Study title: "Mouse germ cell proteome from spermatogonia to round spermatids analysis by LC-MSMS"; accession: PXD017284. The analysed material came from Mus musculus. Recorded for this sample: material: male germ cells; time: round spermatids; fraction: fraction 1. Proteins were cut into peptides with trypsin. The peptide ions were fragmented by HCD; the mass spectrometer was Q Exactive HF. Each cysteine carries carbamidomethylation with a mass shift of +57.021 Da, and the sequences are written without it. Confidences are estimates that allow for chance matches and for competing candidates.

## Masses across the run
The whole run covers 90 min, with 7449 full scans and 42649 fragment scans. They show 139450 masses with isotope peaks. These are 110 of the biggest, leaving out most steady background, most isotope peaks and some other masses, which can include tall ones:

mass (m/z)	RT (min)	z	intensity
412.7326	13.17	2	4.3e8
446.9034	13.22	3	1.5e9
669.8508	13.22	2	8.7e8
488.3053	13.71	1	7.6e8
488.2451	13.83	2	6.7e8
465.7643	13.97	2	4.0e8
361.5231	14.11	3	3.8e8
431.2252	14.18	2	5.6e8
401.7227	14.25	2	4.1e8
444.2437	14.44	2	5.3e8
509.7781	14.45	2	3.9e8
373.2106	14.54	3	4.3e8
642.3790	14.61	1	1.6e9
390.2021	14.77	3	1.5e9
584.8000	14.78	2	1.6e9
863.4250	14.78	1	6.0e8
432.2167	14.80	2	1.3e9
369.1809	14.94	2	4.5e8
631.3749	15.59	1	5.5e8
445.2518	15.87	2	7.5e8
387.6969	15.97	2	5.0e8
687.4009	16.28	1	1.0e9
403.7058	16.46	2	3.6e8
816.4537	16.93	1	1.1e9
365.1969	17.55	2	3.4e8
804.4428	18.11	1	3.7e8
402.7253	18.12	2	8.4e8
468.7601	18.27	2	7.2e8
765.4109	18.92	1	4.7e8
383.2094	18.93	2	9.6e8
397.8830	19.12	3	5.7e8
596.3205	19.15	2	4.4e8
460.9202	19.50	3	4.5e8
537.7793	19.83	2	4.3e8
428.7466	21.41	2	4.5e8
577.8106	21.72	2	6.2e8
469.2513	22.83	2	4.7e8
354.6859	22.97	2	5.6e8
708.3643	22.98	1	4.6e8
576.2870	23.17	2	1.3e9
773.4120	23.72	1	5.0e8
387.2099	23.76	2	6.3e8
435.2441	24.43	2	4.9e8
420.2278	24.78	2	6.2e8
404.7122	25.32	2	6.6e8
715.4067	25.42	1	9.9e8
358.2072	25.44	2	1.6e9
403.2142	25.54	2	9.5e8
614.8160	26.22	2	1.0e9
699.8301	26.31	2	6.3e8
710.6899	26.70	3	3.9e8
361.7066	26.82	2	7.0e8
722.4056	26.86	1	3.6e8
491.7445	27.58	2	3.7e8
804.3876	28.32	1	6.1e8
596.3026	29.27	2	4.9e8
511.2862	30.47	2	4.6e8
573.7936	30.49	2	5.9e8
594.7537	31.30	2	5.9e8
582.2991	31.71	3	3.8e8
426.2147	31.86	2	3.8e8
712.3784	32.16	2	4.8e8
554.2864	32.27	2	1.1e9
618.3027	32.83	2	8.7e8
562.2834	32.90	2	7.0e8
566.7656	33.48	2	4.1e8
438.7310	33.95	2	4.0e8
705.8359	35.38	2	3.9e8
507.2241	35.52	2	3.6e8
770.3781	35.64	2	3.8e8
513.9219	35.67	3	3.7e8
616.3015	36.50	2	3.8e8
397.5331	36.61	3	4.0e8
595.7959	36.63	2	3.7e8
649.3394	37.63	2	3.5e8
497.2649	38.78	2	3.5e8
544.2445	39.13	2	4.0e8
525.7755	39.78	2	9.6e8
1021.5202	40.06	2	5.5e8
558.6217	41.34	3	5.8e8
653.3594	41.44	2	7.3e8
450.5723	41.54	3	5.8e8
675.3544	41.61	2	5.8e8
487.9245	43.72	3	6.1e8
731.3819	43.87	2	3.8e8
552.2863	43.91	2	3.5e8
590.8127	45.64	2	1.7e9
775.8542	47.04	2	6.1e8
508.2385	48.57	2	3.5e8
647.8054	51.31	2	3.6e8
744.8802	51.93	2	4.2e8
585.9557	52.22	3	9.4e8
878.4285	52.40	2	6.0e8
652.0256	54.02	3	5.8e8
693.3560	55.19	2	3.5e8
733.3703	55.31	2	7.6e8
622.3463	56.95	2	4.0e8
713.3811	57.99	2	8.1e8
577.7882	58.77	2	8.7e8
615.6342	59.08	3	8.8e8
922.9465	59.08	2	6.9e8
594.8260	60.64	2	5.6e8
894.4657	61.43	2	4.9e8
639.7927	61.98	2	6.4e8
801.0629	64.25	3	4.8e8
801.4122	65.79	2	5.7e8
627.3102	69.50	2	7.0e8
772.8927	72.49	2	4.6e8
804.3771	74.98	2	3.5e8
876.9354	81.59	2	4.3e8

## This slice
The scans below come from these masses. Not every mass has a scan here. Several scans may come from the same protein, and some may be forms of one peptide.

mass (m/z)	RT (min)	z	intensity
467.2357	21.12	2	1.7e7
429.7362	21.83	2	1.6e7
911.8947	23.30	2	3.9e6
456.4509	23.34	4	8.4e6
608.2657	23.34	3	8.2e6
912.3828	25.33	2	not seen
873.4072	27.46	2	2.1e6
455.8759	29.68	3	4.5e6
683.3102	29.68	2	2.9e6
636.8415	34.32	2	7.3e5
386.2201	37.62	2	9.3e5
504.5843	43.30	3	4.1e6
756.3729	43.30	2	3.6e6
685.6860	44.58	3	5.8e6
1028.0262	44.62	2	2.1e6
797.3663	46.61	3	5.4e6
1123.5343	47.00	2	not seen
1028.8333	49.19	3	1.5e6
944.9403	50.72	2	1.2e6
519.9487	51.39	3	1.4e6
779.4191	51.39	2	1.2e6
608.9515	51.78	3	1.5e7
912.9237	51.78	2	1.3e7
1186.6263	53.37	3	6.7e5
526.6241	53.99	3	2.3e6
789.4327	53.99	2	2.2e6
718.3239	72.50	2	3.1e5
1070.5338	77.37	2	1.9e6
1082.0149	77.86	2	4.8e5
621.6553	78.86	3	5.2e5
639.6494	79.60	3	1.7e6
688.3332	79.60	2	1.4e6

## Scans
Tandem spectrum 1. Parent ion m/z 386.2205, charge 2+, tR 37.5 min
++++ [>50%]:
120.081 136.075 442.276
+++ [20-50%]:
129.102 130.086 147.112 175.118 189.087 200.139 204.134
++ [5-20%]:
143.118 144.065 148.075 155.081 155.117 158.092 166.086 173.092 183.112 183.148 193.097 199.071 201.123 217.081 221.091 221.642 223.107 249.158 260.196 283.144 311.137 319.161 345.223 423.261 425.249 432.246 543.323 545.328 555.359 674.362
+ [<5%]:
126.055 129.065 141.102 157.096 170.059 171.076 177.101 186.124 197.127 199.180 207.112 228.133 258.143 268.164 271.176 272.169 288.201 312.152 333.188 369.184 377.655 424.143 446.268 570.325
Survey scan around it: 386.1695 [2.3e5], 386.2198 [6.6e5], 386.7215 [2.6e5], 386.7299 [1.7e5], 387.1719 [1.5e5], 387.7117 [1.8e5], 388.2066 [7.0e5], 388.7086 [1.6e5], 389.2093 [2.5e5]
Best match: DTLPGLR (prob. 0.90)
From: Dynamin-1 (Dnm1, P39053)
Matched peaks:
- 158.092: y1-NH3
- 175.118: y1
- 189.087: a2
- 199.071: b2-H2O
- 217.081: b2
- 221.642: y4^2+
- 268.164: LPG internal
- 271.176: y2-NH3
- 288.201: y2
- 312.152: b3-H2O
- 345.223: y3
- 425.249: y4-NH3
- 442.276: y4
- 555.359: y5

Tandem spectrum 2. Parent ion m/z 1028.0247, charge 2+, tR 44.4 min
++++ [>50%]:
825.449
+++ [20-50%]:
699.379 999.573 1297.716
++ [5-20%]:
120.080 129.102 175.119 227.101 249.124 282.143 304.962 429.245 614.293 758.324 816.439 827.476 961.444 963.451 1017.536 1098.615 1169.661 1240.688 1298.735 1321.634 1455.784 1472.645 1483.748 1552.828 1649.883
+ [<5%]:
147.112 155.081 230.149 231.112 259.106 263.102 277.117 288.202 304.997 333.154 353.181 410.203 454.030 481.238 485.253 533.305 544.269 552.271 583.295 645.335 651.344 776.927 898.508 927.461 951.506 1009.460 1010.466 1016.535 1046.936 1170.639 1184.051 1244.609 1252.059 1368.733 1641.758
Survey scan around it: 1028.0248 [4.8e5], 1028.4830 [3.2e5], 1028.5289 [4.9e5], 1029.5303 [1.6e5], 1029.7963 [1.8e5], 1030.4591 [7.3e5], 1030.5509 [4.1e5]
Best match: EFEPPSAGAAVTAKPGQEIR (prob. 0.99)
From: Endoplasmic reticulum junction formation protein lunapark (Lnpk, Q7TQ95)
Matched peaks:
- 120.080: Imm-F
- 155.081: PG internal
- 175.119: y1
- 227.101: EP internal
- 249.124: a2
- 259.106: b2-H2O
- 277.117: b2
- 282.143: PPS internal
- 288.202: y2
- 353.181: PPSA internal
- 410.203: PPSAG internal
- 481.238: PPSAGA internal
- 699.379: y6
- 758.324: b7
- 776.927: y16^2+
- 816.439: y17-H2O^2+
- 825.449: y17^2+
- 827.476: y7
- 898.508: y8
- 999.573: y9
- 1098.615: y10
- 1169.661: y11
- 1240.688: y12
- 1297.716: y13
- 1368.733: y14
- 1455.784: y15
- 1552.828: y16
- 1649.883: y17

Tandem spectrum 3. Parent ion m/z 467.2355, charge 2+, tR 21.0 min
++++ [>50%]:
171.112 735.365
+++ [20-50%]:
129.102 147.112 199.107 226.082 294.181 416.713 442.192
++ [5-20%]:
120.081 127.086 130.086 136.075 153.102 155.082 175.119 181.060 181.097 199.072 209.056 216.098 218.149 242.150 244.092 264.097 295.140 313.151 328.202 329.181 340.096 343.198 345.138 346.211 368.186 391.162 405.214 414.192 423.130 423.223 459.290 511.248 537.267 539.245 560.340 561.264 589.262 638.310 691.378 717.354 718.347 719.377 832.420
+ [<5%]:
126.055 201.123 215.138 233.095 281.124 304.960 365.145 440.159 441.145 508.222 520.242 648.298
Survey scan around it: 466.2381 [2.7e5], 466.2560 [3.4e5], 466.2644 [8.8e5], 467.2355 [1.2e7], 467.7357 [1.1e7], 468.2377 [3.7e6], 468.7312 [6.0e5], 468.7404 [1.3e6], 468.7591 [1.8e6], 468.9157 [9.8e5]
Best match: TPPTNEFK (prob. 0.99)
From: Scm polycomb group protein like 2 (Scml2, B1AVB2)
Matched peaks:
- 120.081: Imm-F
- 129.102: y1-H2O
- 130.086: y1-NH3
- 147.112: y1
- 171.112: a2
- 181.097: b2-H2O
- 199.107: b2
- 216.098: TN internal
- 294.181: y2
- 295.140: PTN-H2O internal
- 313.151: PTN internal
- 345.138: TNE internal
- 368.186: y6^2+
- 391.162: NEF internal
- 405.214: y3-H2O
- 416.713: y7^2+
- 423.223: y3
- 442.192: PTNE internal
- 511.248: b5
- 520.242: y4-NH3
- 537.267: y4
- 539.245: PPTNE internal
- 638.310: y5
- 717.354: y6-H2O
- 735.365: y6
- 832.420: y7
Likely also present: ENMTLQAK, charge 2, m/z 467.73; its peaks: y2 218.149, b2 244.092, y4 459.290, y5 560.340, b5 589.262, y6 691.378

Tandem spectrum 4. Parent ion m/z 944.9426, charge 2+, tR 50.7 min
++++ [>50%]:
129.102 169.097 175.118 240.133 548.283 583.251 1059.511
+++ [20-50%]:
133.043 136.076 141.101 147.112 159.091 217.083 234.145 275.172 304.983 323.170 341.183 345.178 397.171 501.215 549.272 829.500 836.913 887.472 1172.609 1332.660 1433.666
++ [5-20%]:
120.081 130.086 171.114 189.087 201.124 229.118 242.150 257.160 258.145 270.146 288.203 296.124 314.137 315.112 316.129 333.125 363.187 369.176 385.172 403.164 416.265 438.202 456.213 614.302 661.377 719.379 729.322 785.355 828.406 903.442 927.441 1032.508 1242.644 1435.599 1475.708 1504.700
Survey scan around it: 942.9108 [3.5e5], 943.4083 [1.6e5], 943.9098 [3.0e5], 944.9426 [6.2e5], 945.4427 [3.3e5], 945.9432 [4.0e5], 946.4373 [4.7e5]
Best match: SEPAATCIN[Deamidated]GPEICLQK (prob. 0.95)
From: Cilia- and flagella-associated protein 251 (Cfap251, E9Q743)
Matched peaks:
- 129.102: y1-H2O
- 130.086: y1-NH3
- 133.043: Imm-C(cam)
- 147.112: y1
- 189.087: a2
- 217.083: b2
- 240.133: PAA internal
- 257.160: y2-H2O
- 258.145: y2-NH3
- 275.172: y2
- 296.124: b3-H2O
- 314.137: b3
- 315.112: ATC-H2O internal
- 333.125: ATC internal
- 341.183: PAAT internal
- 369.176: EPAA internal
- 385.172: b4
- 403.164: EIC internal
- 438.202: b5-H2O
- 456.213: b5
- 501.215: PAATC internal
- 548.283: y4
- 614.302: PAATCI internal
- 661.377: y5
- 828.406: y15-NH3^2+
- 836.913: y15^2+
- 887.472: y7
- 1059.511: y9
- 1172.609: y10
- 1433.666: y12
- 1504.700: y13

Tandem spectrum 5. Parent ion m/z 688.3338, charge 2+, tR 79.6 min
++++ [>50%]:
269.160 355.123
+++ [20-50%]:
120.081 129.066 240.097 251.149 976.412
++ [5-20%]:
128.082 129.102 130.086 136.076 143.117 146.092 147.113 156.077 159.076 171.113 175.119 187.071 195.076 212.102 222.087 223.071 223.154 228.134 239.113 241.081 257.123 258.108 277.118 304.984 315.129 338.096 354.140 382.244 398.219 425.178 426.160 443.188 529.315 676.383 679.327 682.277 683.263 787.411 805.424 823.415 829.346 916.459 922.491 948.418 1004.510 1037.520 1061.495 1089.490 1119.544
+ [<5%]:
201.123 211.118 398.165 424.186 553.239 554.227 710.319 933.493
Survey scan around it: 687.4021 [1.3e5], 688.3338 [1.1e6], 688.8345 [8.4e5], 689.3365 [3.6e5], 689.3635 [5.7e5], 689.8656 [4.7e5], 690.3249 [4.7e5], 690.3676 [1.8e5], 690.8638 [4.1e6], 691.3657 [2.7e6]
Best match: QQDAQEFFLHL (prob. 0.99)
From: Ubiquitin carboxyl-terminal hydrolase 5 (Usp5, P56399) (or a close relative)
Matched peaks:
- 120.081: Imm-F
- 159.076: DA-CO internal
- 187.071: DA internal
- 239.113: b2-H2O
- 240.097: b2-NH3
- 251.149: y2-H2O
- 257.123: b2
- 258.108: QE internal
- 269.160: y2
- 277.118: EF internal
- 315.129: QDA internal
- 354.140: b3-H2O
- 355.123: b3-NH3
- 382.244: y3
- 398.219: FLH internal
- 424.186: EFF internal
- 425.178: b4-H2O
- 426.160: b4-NH3
- 443.188: b4
- 529.315: y4
- 553.239: b5-H2O
- 554.227: b5-NH3
- 676.383: y5
- 679.327: p-H2O^2+
- 682.277: b6-H2O
- 683.263: b6-NH3
- 787.411: y6-H2O
- 805.424: y6
- 829.346: b7-H2O
- 916.459: y7-NH3
- 933.493: y7
- 976.412: b8-H2O
- 1004.510: y8
- 1089.490: b9-H2O
- 1119.544: y9

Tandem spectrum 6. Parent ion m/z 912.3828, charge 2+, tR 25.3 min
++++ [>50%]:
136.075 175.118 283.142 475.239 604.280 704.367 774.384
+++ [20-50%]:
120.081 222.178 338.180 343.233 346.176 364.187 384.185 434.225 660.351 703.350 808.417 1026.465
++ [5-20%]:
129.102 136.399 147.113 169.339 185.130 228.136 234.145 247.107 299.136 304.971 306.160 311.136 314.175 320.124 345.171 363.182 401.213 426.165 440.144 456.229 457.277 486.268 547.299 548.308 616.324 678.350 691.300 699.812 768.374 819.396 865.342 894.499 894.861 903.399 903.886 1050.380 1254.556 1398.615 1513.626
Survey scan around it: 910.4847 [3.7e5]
Best match: YFDGSGGNN[Deamidated]HAVEHYR (prob. 0.70); else YFDGSGGN[Deamidated]NHAVEHYR (prob. 0.25)
Same sequence; the site is what is uncertain.
From: Ubiquitin carboxyl-terminal hydrolase 5 (Usp5, P56399)
Matched peaks under the best match:
- 120.081: Imm-F
- 136.075: Imm-Y
- 175.118: y1
- 283.142: a2
- 311.136: b2
- 320.124: FDG internal
- 338.180: y2
- 426.165: b3
- 475.239: y3
- 604.280: y4
- 691.300: y13-NH3^2+
- 699.812: y13^2+
- 703.350: y5
- 774.384: y6
- 903.886: p-NH3^2+
- 1026.465: y8
- 1050.380: b10
- 1254.556: y11
- 1398.615: y13
- 1513.626: y14

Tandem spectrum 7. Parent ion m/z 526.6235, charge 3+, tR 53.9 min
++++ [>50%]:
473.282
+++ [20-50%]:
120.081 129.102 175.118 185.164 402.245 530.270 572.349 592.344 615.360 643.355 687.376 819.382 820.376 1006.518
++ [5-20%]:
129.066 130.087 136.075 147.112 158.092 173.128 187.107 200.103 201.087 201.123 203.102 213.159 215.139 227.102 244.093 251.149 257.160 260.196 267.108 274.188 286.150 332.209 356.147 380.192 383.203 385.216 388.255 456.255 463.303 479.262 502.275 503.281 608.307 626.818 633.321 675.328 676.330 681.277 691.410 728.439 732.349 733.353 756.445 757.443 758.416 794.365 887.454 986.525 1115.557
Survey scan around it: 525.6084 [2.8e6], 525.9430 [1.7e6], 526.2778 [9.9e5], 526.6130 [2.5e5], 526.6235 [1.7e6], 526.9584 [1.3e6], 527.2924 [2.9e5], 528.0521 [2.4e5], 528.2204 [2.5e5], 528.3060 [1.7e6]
Best match: IVLHEVEADVAQVR (prob. 0.99)
From: Pleckstrin homology domain-containing family A member 8 (Plekha8, Q80W71)
Matched peaks:
- 158.092: y1-NH3
- 175.118: y1
- 185.164: a2
- 200.103: AQ internal
- 201.087: EA internal
- 213.159: b2
- 251.149: LH internal
- 257.160: y2-NH3
- 267.108: HE internal
- 274.188: y2
- 380.192: LHE internal
- 385.216: y3-NH3
- 402.245: y3
- 456.255: y4-NH3
- 463.303: b4
- 473.282: y4
- 479.262: VLHE internal
- 572.349: y5
- 592.344: b5
- 626.818: y11^2+
- 687.376: y6
- 691.410: b6
- 758.416: y7
- 887.454: y8
- 986.525: y9
- 1006.518: b9
- 1115.557: y10

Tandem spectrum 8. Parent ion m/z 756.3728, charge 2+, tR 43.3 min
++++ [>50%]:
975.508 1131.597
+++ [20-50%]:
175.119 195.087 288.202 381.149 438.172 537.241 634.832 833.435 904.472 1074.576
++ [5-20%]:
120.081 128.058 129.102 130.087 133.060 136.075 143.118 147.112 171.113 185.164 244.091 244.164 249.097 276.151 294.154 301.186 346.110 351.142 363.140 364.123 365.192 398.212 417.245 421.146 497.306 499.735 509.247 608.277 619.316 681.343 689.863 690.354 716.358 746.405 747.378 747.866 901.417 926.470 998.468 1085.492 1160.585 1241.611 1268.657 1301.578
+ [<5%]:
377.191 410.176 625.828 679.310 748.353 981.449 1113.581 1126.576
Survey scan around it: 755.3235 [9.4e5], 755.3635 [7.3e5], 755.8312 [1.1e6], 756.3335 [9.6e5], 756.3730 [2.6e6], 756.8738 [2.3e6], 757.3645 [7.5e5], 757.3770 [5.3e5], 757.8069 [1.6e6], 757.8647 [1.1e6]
Best match: DQHGVAASSLEELR (prob. 0.99)
From: DNA fragmentation factor subunit alpha (Dffa, O54786)
Matched peaks:
- 143.118: VA-CO internal
- 171.113: VA internal
- 175.119: y1
- 195.087: HG internal
- 244.091: b2
- 288.202: y2
- 294.154: HGV internal
- 363.140: b3-H2O
- 364.123: b3-NH3
- 365.192: HGVA internal
- 381.149: b3
- 410.176: a4
- 417.245: y3
- 421.146: b4-NH3
- 438.172: b4
- 509.247: a5
- 537.241: b5
- 608.277: b6
- 625.828: y12-H2O^2+
- 634.832: y12^2+
- 679.310: b7
- 690.354: y13-NH3^2+
- 746.405: y6
- 747.866: p-NH3^2+
- 833.435: y7
- 904.472: y8
- 975.508: y9
- 1074.576: y10
- 1113.581: y11-H2O
- 1131.597: y11
- 1268.657: y12

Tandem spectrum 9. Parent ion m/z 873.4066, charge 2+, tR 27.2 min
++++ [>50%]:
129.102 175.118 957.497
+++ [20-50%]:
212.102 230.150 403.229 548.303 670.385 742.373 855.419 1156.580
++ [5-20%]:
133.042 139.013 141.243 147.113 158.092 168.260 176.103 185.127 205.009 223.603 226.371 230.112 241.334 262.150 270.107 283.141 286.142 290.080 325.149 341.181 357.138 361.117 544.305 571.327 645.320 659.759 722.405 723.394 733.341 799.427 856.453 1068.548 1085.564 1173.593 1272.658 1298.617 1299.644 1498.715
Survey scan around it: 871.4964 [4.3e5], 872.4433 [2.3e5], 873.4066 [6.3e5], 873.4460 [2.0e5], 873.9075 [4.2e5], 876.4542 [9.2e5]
Best match: AASACEAQGTEGPLGQAK (prob. 0.90)
From: Unconventional myosin-IXa (Myo9a, Q8C170)
Matched peaks:
- 129.102: y1-H2O
- 133.042: Imm-C(cam)
- 147.113: y1
- 212.102: b3-H2O
- 230.112: b3
- 283.141: b4-H2O
- 361.117: ACE internal
- 403.229: y4
- 670.385: y7
- 799.427: y8
- 957.497: y10
- 1085.564: y11
- 1156.580: y12

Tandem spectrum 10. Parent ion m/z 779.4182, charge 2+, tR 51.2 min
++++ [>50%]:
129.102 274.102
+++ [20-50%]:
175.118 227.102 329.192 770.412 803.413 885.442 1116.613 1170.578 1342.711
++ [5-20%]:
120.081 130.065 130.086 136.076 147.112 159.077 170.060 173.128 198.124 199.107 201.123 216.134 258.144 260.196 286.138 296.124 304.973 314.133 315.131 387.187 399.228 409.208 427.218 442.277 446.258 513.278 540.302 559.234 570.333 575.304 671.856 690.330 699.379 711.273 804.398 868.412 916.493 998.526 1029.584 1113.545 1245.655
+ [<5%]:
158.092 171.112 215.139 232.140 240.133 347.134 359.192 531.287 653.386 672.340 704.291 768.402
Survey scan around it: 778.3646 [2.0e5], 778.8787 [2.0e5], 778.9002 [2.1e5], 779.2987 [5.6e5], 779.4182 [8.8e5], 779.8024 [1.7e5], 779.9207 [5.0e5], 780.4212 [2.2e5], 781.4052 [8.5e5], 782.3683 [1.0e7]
Best match: SKPESLILDEGELK (prob. 0.99)
From: Unconventional myosin-IXa (Myo9a, Q8C170)
Matched peaks:
- 129.102: y1-H2O
- 130.086: y1-NH3
- 147.112: y1
- 198.124: b2-H2O
- 199.107: b2-NH3
- 216.134: b2
- 260.196: y2
- 296.124: PES-H2O internal
- 314.133: PES internal
- 427.218: PESL internal
- 446.258: y4
- 540.302: PESLI internal
- 575.304: y5
- 653.386: PESLIL internal
- 671.856: y12^2+
- 690.330: y6
- 770.412: p-H2O^2+
- 803.413: y7
- 916.493: y8
- 1029.584: y9
- 1116.613: y10
- 1245.655: y11
- 1342.711: y12

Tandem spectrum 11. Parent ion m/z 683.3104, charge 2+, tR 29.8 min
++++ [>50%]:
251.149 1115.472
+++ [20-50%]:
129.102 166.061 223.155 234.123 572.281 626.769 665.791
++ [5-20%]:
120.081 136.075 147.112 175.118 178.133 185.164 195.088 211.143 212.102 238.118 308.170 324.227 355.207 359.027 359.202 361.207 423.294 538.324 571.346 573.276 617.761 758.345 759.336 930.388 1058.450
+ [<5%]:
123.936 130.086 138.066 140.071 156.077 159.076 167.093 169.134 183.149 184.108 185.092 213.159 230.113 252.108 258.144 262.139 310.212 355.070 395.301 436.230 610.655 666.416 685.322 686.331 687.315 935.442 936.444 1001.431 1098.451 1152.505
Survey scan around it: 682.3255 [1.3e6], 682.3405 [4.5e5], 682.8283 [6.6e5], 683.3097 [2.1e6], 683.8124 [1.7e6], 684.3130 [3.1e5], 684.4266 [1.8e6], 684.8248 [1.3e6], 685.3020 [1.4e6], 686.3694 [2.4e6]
Best match: LHGGAGDADFSYR (prob. 0.99)
From: Chloride channel CLIC-like protein 1 (Clcc1, Q99LI2)
Matched peaks:
- 120.081: Imm-F
- 136.075: Imm-Y
- 167.093: HG-CO internal
- 175.118: y1
- 195.088: HG internal
- 223.155: a2
- 251.149: b2
- 252.108: HGG internal
- 308.170: b3
- 436.230: b5
- 572.281: y4
- 617.761: y12-H2O^2+
- 626.769: y12^2+
- 758.345: y6
- 930.388: y8
- 1001.431: y9
- 1058.450: y10
- 1098.451: y11-NH3
- 1115.472: y11

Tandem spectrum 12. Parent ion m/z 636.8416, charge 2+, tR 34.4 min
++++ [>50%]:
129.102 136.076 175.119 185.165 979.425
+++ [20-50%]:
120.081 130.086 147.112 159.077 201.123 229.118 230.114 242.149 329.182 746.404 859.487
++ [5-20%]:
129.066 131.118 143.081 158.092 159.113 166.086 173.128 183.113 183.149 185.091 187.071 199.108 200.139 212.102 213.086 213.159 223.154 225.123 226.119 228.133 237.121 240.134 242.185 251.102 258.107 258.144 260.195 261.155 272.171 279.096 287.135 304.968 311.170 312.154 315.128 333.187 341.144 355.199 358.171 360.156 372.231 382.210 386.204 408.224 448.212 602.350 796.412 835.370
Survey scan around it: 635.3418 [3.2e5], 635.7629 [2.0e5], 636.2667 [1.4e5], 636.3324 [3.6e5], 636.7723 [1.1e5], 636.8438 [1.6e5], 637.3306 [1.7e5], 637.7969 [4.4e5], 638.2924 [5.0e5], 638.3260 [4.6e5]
Best match: GEAGVLGSPSAVTK (prob. 0.99)
From: Unconventional myosin-IXa (Myo9a, Q8C170)
Matched peaks:
- 129.102: y1-H2O
- 130.086: y1-NH3
- 147.112: y1
- 159.077: a2
- 187.071: b2
- 230.114: a3
- 258.107: b3
- 287.135: a4
- 315.128: b4
- 602.350: y6
- 746.404: y8
- 859.487: y9

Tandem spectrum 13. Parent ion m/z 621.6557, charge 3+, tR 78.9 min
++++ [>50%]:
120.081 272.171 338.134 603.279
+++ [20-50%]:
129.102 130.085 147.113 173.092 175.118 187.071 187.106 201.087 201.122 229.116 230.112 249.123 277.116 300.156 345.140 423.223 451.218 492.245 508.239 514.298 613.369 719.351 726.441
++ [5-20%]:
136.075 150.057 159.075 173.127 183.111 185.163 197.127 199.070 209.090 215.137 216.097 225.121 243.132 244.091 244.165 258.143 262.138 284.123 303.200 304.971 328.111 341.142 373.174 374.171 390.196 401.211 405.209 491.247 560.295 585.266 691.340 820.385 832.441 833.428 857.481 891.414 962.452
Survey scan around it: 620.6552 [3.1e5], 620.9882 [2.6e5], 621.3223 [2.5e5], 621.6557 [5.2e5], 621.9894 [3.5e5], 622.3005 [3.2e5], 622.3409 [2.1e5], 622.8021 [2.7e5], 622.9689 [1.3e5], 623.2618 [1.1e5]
Best match: EKEELTFEMLVLEPR (prob. 0.99)
From: Unconventional myosin-IXa (Myo9a, Q8C170)
Matched peaks:
- 120.081: Imm-F
- 175.118: y1
- 258.143: b2
- 272.171: y2
- 374.171: EML internal
- 401.211: y3
- 491.247: ELTF internal
- 514.298: y4
- 613.369: y5
- 726.441: y6
- 857.481: y7
Likely also present: DALAEATVQAAEMAADGVK, charge 3, m/z 620.97; its peaks: y1 147.113, b2 187.071, b3 300.156, y3 303.200, y7 691.340, y8 820.385, y9 891.414, y10 962.452

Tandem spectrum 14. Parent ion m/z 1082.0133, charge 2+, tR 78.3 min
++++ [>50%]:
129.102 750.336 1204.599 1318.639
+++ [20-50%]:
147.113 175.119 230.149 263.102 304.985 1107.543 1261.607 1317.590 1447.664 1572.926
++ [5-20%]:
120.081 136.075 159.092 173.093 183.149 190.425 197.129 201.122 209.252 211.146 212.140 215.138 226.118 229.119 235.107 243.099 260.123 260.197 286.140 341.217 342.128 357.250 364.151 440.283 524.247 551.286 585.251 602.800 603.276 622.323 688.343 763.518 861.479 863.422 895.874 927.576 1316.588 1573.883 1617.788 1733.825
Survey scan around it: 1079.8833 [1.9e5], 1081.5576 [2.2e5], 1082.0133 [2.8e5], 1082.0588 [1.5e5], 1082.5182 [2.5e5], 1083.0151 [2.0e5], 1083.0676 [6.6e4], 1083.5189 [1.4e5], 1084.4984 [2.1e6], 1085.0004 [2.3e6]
Best match: LDTTDGIEGGPPFLPESFDR (prob. 0.99)
From: tRNA (cytosine(72)-C(5))-methyltransferase NSUN6 (Nsun6, Q7TS68)
Matched peaks:
- 120.081: Imm-F
- 175.119: y1
- 183.149: LP-CO internal
- 201.122: a2
- 211.146: LP internal
- 229.119: b2
- 235.107: SF internal
- 263.102: FD internal
- 286.140: DGI internal
- 364.151: ESF internal
- 524.247: y4
- 585.251: b6-H2O
- 602.800: y10^2+
- 750.336: y6
- 863.422: y7
- 1107.543: y9
- 1204.599: y10
- 1261.607: y11
- 1318.639: y12
- 1447.664: y13
- 1617.788: y15

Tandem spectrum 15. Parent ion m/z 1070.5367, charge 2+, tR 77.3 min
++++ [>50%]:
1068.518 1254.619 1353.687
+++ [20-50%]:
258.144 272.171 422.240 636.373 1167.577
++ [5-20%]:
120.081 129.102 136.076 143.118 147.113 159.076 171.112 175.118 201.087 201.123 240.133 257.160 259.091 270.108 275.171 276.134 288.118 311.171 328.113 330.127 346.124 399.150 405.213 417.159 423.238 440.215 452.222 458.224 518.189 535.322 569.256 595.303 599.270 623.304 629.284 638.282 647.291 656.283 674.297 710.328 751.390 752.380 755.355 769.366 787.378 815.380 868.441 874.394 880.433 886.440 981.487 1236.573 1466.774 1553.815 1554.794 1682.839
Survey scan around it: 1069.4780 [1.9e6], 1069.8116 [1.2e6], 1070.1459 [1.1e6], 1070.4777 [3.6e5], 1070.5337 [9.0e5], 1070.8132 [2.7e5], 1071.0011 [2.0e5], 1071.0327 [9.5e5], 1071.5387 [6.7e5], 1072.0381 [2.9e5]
Best match: GLSAEESLVSVSTEDTLFQK (prob. 0.99)
From: Cilia- and flagella-associated protein 251 (Cfap251, E9Q743)
Matched peaks:
- 120.081: Imm-F
- 129.102: y1-H2O
- 143.118: a2
- 147.113: y1
- 159.076: SA internal
- 171.112: b2
- 201.087: AE internal
- 201.123: LS internal
- 240.133: b3-H2O
- 257.160: y2-H2O
- 258.144: b3
- 259.091: EE internal
- 270.108: SAE-H2O internal
- 275.171: y2
- 276.134: FQ internal
- 288.118: SAE internal
- 311.171: b4-H2O
- 328.113: EES-H2O internal
- 330.127: AEE internal
- 346.124: EES internal
- 405.213: y3-NH3
- 417.159: SAEE internal
- 422.240: y3
- 440.215: b5-H2O
- 458.224: b5
- 535.322: y4
- 569.256: b6-H2O
- 636.373: y5
- 656.283: b7-H2O
- 674.297: b7
- 751.390: y6
- 769.366: b8-H2O
- 787.378: b8
- 868.441: b9-H2O
- 880.433: y7
- 886.440: b9
- 981.487: y8
- 1068.518: y9
- 1167.577: y10
- 1254.619: y11
- 1353.687: y12
- 1466.774: y13
- 1553.815: y14
- 1682.839: y15

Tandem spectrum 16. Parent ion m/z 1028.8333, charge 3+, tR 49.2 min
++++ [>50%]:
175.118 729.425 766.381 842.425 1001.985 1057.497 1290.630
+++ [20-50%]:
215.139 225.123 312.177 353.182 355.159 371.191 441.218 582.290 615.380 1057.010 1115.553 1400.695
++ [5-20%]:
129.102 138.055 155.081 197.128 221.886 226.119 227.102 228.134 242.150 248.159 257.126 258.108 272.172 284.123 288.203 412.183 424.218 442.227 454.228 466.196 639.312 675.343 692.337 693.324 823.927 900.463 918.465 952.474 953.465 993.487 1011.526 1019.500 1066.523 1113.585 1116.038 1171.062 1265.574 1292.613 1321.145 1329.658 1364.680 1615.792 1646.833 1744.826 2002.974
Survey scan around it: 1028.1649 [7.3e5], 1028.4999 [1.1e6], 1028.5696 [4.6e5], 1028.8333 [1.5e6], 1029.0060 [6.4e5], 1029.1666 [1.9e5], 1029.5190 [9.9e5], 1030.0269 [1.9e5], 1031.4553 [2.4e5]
Best match: ELQAGPEQVQPSGDFVASEGRPQPAMQTK picked at isotope +2 (prob. 0.99)
From: Spermatogenesis-associated protein 21 (Spata21, Q8BHW6)
Matched peaks:
- 129.102: y1-H2O
- 215.139: a2
- 225.123: b2-H2O
- 226.119: AGP internal
- 248.159: y2
- 257.126: QAG internal
- 284.123: GPE internal
- 353.182: b3-H2O
- 355.159: PEQ internal
- 371.191: b3
- 412.183: GPEQ internal
- 424.218: b4-H2O
- 442.227: b4
- 454.228: PEQV internal
- 582.290: PEQVQ internal
- 675.343: y6
- 692.337: y13-NH3^2+
- 823.927: y15^2+
- 900.463: y8
- 952.474: b9
- 953.465: y18^2+
- 993.487: y19-NH3^2+
- 1001.985: y19^2+
- 1057.010: y20-H2O^2+
- 1057.497: y20-NH3^2+
- 1113.585: y10
- 1115.553: y21^2+
- 1171.062: y22-NH3^2+
- 1292.613: y24^2+
- 1321.145: y25^2+
- 1329.658: y12
- 1400.695: y13
- 1646.833: y15
- 1744.826: y16-NH3
- 2002.974: y19

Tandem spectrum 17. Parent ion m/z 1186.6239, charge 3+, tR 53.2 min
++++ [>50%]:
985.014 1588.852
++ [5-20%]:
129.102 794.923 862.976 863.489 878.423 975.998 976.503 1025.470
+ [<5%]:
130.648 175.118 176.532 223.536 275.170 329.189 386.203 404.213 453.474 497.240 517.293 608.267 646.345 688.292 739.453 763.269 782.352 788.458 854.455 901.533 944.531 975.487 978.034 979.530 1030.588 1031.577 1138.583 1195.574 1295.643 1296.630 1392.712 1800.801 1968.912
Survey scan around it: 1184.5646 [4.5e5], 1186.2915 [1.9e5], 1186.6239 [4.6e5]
Best match: no peptide assigned

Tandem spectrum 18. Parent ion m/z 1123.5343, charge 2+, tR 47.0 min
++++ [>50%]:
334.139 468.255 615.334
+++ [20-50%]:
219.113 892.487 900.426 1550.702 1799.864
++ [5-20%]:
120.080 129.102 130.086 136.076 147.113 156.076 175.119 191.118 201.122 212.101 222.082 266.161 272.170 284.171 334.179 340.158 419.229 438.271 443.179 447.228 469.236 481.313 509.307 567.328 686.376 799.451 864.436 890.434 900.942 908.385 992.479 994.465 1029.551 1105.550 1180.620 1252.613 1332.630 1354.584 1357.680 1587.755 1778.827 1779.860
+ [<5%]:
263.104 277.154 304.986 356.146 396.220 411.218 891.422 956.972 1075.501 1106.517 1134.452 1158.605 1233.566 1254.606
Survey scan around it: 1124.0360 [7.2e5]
Best match: AFDLPDTEAQEHPEVVPSHK (prob. 0.99)
From: Chloride channel CLIC-like protein 1 (Clcc1, Q99LI2)
Matched peaks:
- 120.080: Imm-F
- 129.102: y1-H2O
- 130.086: y1-NH3
- 147.113: y1
- 191.118: a2
- 219.113: b2
- 263.104: FD internal
- 266.161: y2-H2O
- 284.171: y2
- 334.139: b3
- 419.229: a4
- 443.179: PDTE internal
- 447.228: b4
- 468.255: y4
- 567.328: y5
- 891.422: y16-H2O^2+
- 892.487: y8
- 900.426: y16^2+
- 956.972: y17^2+
- 1029.551: y9
- 1158.605: y10
- 1354.584: b12
- 1357.680: y12
- 1587.755: y14
- 1778.827: b16
- 1799.864: y16

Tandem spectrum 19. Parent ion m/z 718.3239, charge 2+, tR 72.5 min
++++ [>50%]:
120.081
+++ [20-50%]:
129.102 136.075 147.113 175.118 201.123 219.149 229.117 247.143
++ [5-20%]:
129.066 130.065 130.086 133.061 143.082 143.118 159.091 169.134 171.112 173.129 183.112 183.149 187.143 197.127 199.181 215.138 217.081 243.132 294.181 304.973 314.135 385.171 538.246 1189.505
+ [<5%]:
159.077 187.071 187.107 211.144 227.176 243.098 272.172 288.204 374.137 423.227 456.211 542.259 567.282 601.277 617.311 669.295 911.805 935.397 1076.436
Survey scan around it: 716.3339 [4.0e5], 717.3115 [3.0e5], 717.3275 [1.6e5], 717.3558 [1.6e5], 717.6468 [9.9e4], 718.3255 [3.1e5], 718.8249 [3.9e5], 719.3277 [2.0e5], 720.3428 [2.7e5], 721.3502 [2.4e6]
Best match: VFLDEYMN[Deamidated]EFK (prob. 0.99)
From: Unconventional myosin-IXa (Myo9a, Q8C170)
Matched peaks:
- 120.081: Imm-F
- 129.102: y1-H2O
- 130.086: y1-NH3
- 136.075: Imm-Y
- 147.113: y1
- 201.123: LD-CO internal
- 219.149: a2
- 229.117: LD internal
- 247.143: b2
- 294.181: y2
- 423.227: y3
- 538.246: y4
- 669.295: y5
- 1076.436: y8
- 1189.505: y9

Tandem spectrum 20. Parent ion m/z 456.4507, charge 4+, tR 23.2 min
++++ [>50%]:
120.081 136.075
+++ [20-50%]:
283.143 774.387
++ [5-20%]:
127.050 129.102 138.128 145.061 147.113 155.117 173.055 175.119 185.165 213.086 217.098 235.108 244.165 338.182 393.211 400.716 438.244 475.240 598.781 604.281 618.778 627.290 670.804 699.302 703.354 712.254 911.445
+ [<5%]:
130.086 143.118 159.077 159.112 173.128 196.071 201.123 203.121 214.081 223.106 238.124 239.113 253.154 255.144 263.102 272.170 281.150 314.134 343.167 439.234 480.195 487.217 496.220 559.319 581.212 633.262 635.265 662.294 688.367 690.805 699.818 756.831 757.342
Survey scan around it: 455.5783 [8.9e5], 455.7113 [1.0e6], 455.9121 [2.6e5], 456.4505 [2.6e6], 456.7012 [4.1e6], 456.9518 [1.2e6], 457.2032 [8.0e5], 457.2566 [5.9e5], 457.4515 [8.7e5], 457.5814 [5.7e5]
Best match: YFDGSGGNNHAVEHYR (prob. 0.99)
From: Ubiquitin carboxyl-terminal hydrolase 5 (Usp5, P56399)
Matched peaks:
- 120.081: Imm-F
- 127.050: GS-H2O internal
- 136.075: Imm-Y
- 145.061: GS internal
- 173.055: DG internal
- 175.119: y1
- 235.108: FD-CO internal
- 238.124: y3^2+
- 263.102: FD internal
- 283.143: a2
- 338.182: y2
- 475.240: y3
- 598.781: y10^2+
- 604.281: y4
- 618.778: y11-NH3^2+
- 627.290: y11^2+
- 662.294: y12-NH3^2+
- 670.804: y12^2+
- 690.805: y13-NH3^2+
- 703.354: y5
- 756.831: y14^2+
- 774.387: y6
- 911.445: y7

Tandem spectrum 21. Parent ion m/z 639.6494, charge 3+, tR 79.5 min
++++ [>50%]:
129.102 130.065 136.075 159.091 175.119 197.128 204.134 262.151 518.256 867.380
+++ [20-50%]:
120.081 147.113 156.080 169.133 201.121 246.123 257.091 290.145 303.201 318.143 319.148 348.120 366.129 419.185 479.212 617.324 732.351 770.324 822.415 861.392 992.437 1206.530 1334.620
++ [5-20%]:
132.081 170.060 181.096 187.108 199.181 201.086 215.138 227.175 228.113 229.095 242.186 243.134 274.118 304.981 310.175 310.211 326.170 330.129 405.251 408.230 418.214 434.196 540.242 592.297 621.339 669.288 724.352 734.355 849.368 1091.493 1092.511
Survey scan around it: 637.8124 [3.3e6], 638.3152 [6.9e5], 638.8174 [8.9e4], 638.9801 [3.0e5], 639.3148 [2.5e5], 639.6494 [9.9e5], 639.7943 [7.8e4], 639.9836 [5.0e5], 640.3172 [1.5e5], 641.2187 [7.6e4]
Best match: WSPVIKDVMEDVVEDR (prob. 0.99)
From: Syntaxin-binding protein 2 (Stxbp2, Q64324)
Matched peaks:
- 159.091: Imm-W
- 175.119: y1
- 246.123: a2
- 274.118: b2
- 290.145: y2
- 310.211: PVI internal
- 419.185: y3
- 518.256: y4
- 617.324: y5
- 724.352: y12^2+
- 732.351: y6
- 822.415: y14^2+
- 861.392: y7
- 992.437: y8
- 1091.493: y9
- 1206.530: y10
- 1334.620: y11

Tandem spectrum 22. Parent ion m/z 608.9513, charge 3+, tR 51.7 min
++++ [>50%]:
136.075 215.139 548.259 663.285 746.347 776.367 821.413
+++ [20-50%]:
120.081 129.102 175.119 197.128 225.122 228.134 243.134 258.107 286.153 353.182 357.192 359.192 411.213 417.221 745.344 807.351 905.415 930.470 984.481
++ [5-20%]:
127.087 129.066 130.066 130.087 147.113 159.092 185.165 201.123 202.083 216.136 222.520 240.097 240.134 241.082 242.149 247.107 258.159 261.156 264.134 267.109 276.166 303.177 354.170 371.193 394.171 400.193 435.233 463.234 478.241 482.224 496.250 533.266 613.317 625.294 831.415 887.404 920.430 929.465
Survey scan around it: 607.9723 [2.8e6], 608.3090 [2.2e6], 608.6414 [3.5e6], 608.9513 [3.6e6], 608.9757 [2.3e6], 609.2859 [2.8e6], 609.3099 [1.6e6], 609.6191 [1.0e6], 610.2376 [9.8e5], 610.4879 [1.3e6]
Best match: TDKTMTELEIDMNQR (prob. 0.99)
From: Ubiquitin carboxyl-terminal hydrolase 5 (Usp5, P56399)
Matched peaks:
- 175.119: y1
- 286.153: y2-NH3
- 303.177: y2
- 400.193: y3-NH3
- 417.221: y3
- 548.259: y4
- 663.285: y5
- 776.367: y6
- 807.351: b7
- 887.404: y7-H2O
- 905.415: y7
- 920.430: b8
Likely also present: ELQELVQYPVEHPDK, charge 3, m/z 608.64; its peaks: y1 147.113, b2 243.134, y3 359.192, b3 371.193, y4 496.250, b5 613.317, y5 625.294, y7 821.413, y8 984.481

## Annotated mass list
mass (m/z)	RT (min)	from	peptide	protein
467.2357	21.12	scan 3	TPPTNEFK	Scml2
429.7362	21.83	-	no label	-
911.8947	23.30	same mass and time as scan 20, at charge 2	YFDGSGGNNHAVEHYR	Usp5
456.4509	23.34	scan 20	YFDGSGGNNHAVEHYR	Usp5
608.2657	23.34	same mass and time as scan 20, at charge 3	YFDGSGGNNHAVEHYR	Usp5
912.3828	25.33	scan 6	YFDGSGGNN[Deamidated]HAVEHYR (site uncertain)	Usp5
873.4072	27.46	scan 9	AASACEAQGTEGPLGQAK	Myo9a
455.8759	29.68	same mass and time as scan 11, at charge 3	LHGGAGDADFSYR	Clcc1
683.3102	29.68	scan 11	LHGGAGDADFSYR	Clcc1
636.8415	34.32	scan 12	GEAGVLGSPSAVTK	Myo9a
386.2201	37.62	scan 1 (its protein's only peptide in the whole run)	DTLPGLR	Dnm1 (rests on one peptide)
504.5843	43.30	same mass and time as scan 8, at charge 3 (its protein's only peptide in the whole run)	DQHGVAASSLEELR	Dffa (rests on one peptide)
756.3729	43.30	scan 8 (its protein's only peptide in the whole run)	DQHGVAASSLEELR	Dffa (rests on one peptide)
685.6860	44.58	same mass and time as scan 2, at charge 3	EFEPPSAGAAVTAKPGQEIR	Lnpk
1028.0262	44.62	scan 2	EFEPPSAGAAVTAKPGQEIR	Lnpk
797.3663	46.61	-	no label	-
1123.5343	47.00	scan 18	AFDLPDTEAQEHPEVVPSHK	Clcc1
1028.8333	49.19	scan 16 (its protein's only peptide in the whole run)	ELQAGPEQVQPSGDFVASEGRPQPAMQTK picked at isotope +2	Spata21 (rests on one peptide)
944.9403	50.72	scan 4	SEPAATCIN[Deamidated]GPEICLQK	Cfap251
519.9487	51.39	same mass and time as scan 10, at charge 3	SKPESLILDEGELK	Myo9a
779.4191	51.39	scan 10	SKPESLILDEGELK	Myo9a
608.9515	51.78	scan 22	TDKTMTELEIDMNQR	Usp5
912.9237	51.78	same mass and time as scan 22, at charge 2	TDKTMTELEIDMNQR	Usp5
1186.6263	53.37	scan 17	no label	-
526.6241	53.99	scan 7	IVLHEVEADVAQVR	Plekha8
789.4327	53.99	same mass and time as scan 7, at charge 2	IVLHEVEADVAQVR	Plekha8
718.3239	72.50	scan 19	VFLDEYMN[Deamidated]EFK	Myo9a
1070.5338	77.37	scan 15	GLSAEESLVSVSTEDTLFQK	Cfap251
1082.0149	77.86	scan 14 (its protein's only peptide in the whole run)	LDTTDGIEGGPPFLPESFDR	Nsun6 (rests on one peptide)
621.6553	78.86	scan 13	EKEELTFEMLVLEPR	Myo9a
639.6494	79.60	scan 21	WSPVIKDVMEDVVEDR	Stxbp2
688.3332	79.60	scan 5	QQDAQEFFLHL	Usp5 (or a close relative)

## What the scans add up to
- Scans 4 and 15: 2 peptides of Cilia- and flagella-associated protein 251 (Cfap251, E9Q743). These scans cover residues 371-390 and 1254-1270 of its 1299 residues.
- Scans 5, 6, 20 and 22: 3 peptides of Ubiquitin carboxyl-terminal hydrolase 5 (Usp5, P56399). These scans cover residues 223-238, 289-303 and 433-443 of its 858 residues. 1 of the peptides could also come from a close relative.
- Scans 9, 10, 12, 13 and 19: 5 peptides of Unconventional myosin-IXa (Myo9a, Q8C170). These scans cover residues 1343-1356, 1576-1589, 1961-1971, 2348-2362 and 2456-2473 of its 2542 residues.
- Scans 11 and 18: 2 peptides of Chloride channel CLIC-like protein 1 (Clcc1, Q99LI2). These scans cover residues 389-401 and 439-458 of its 539 residues.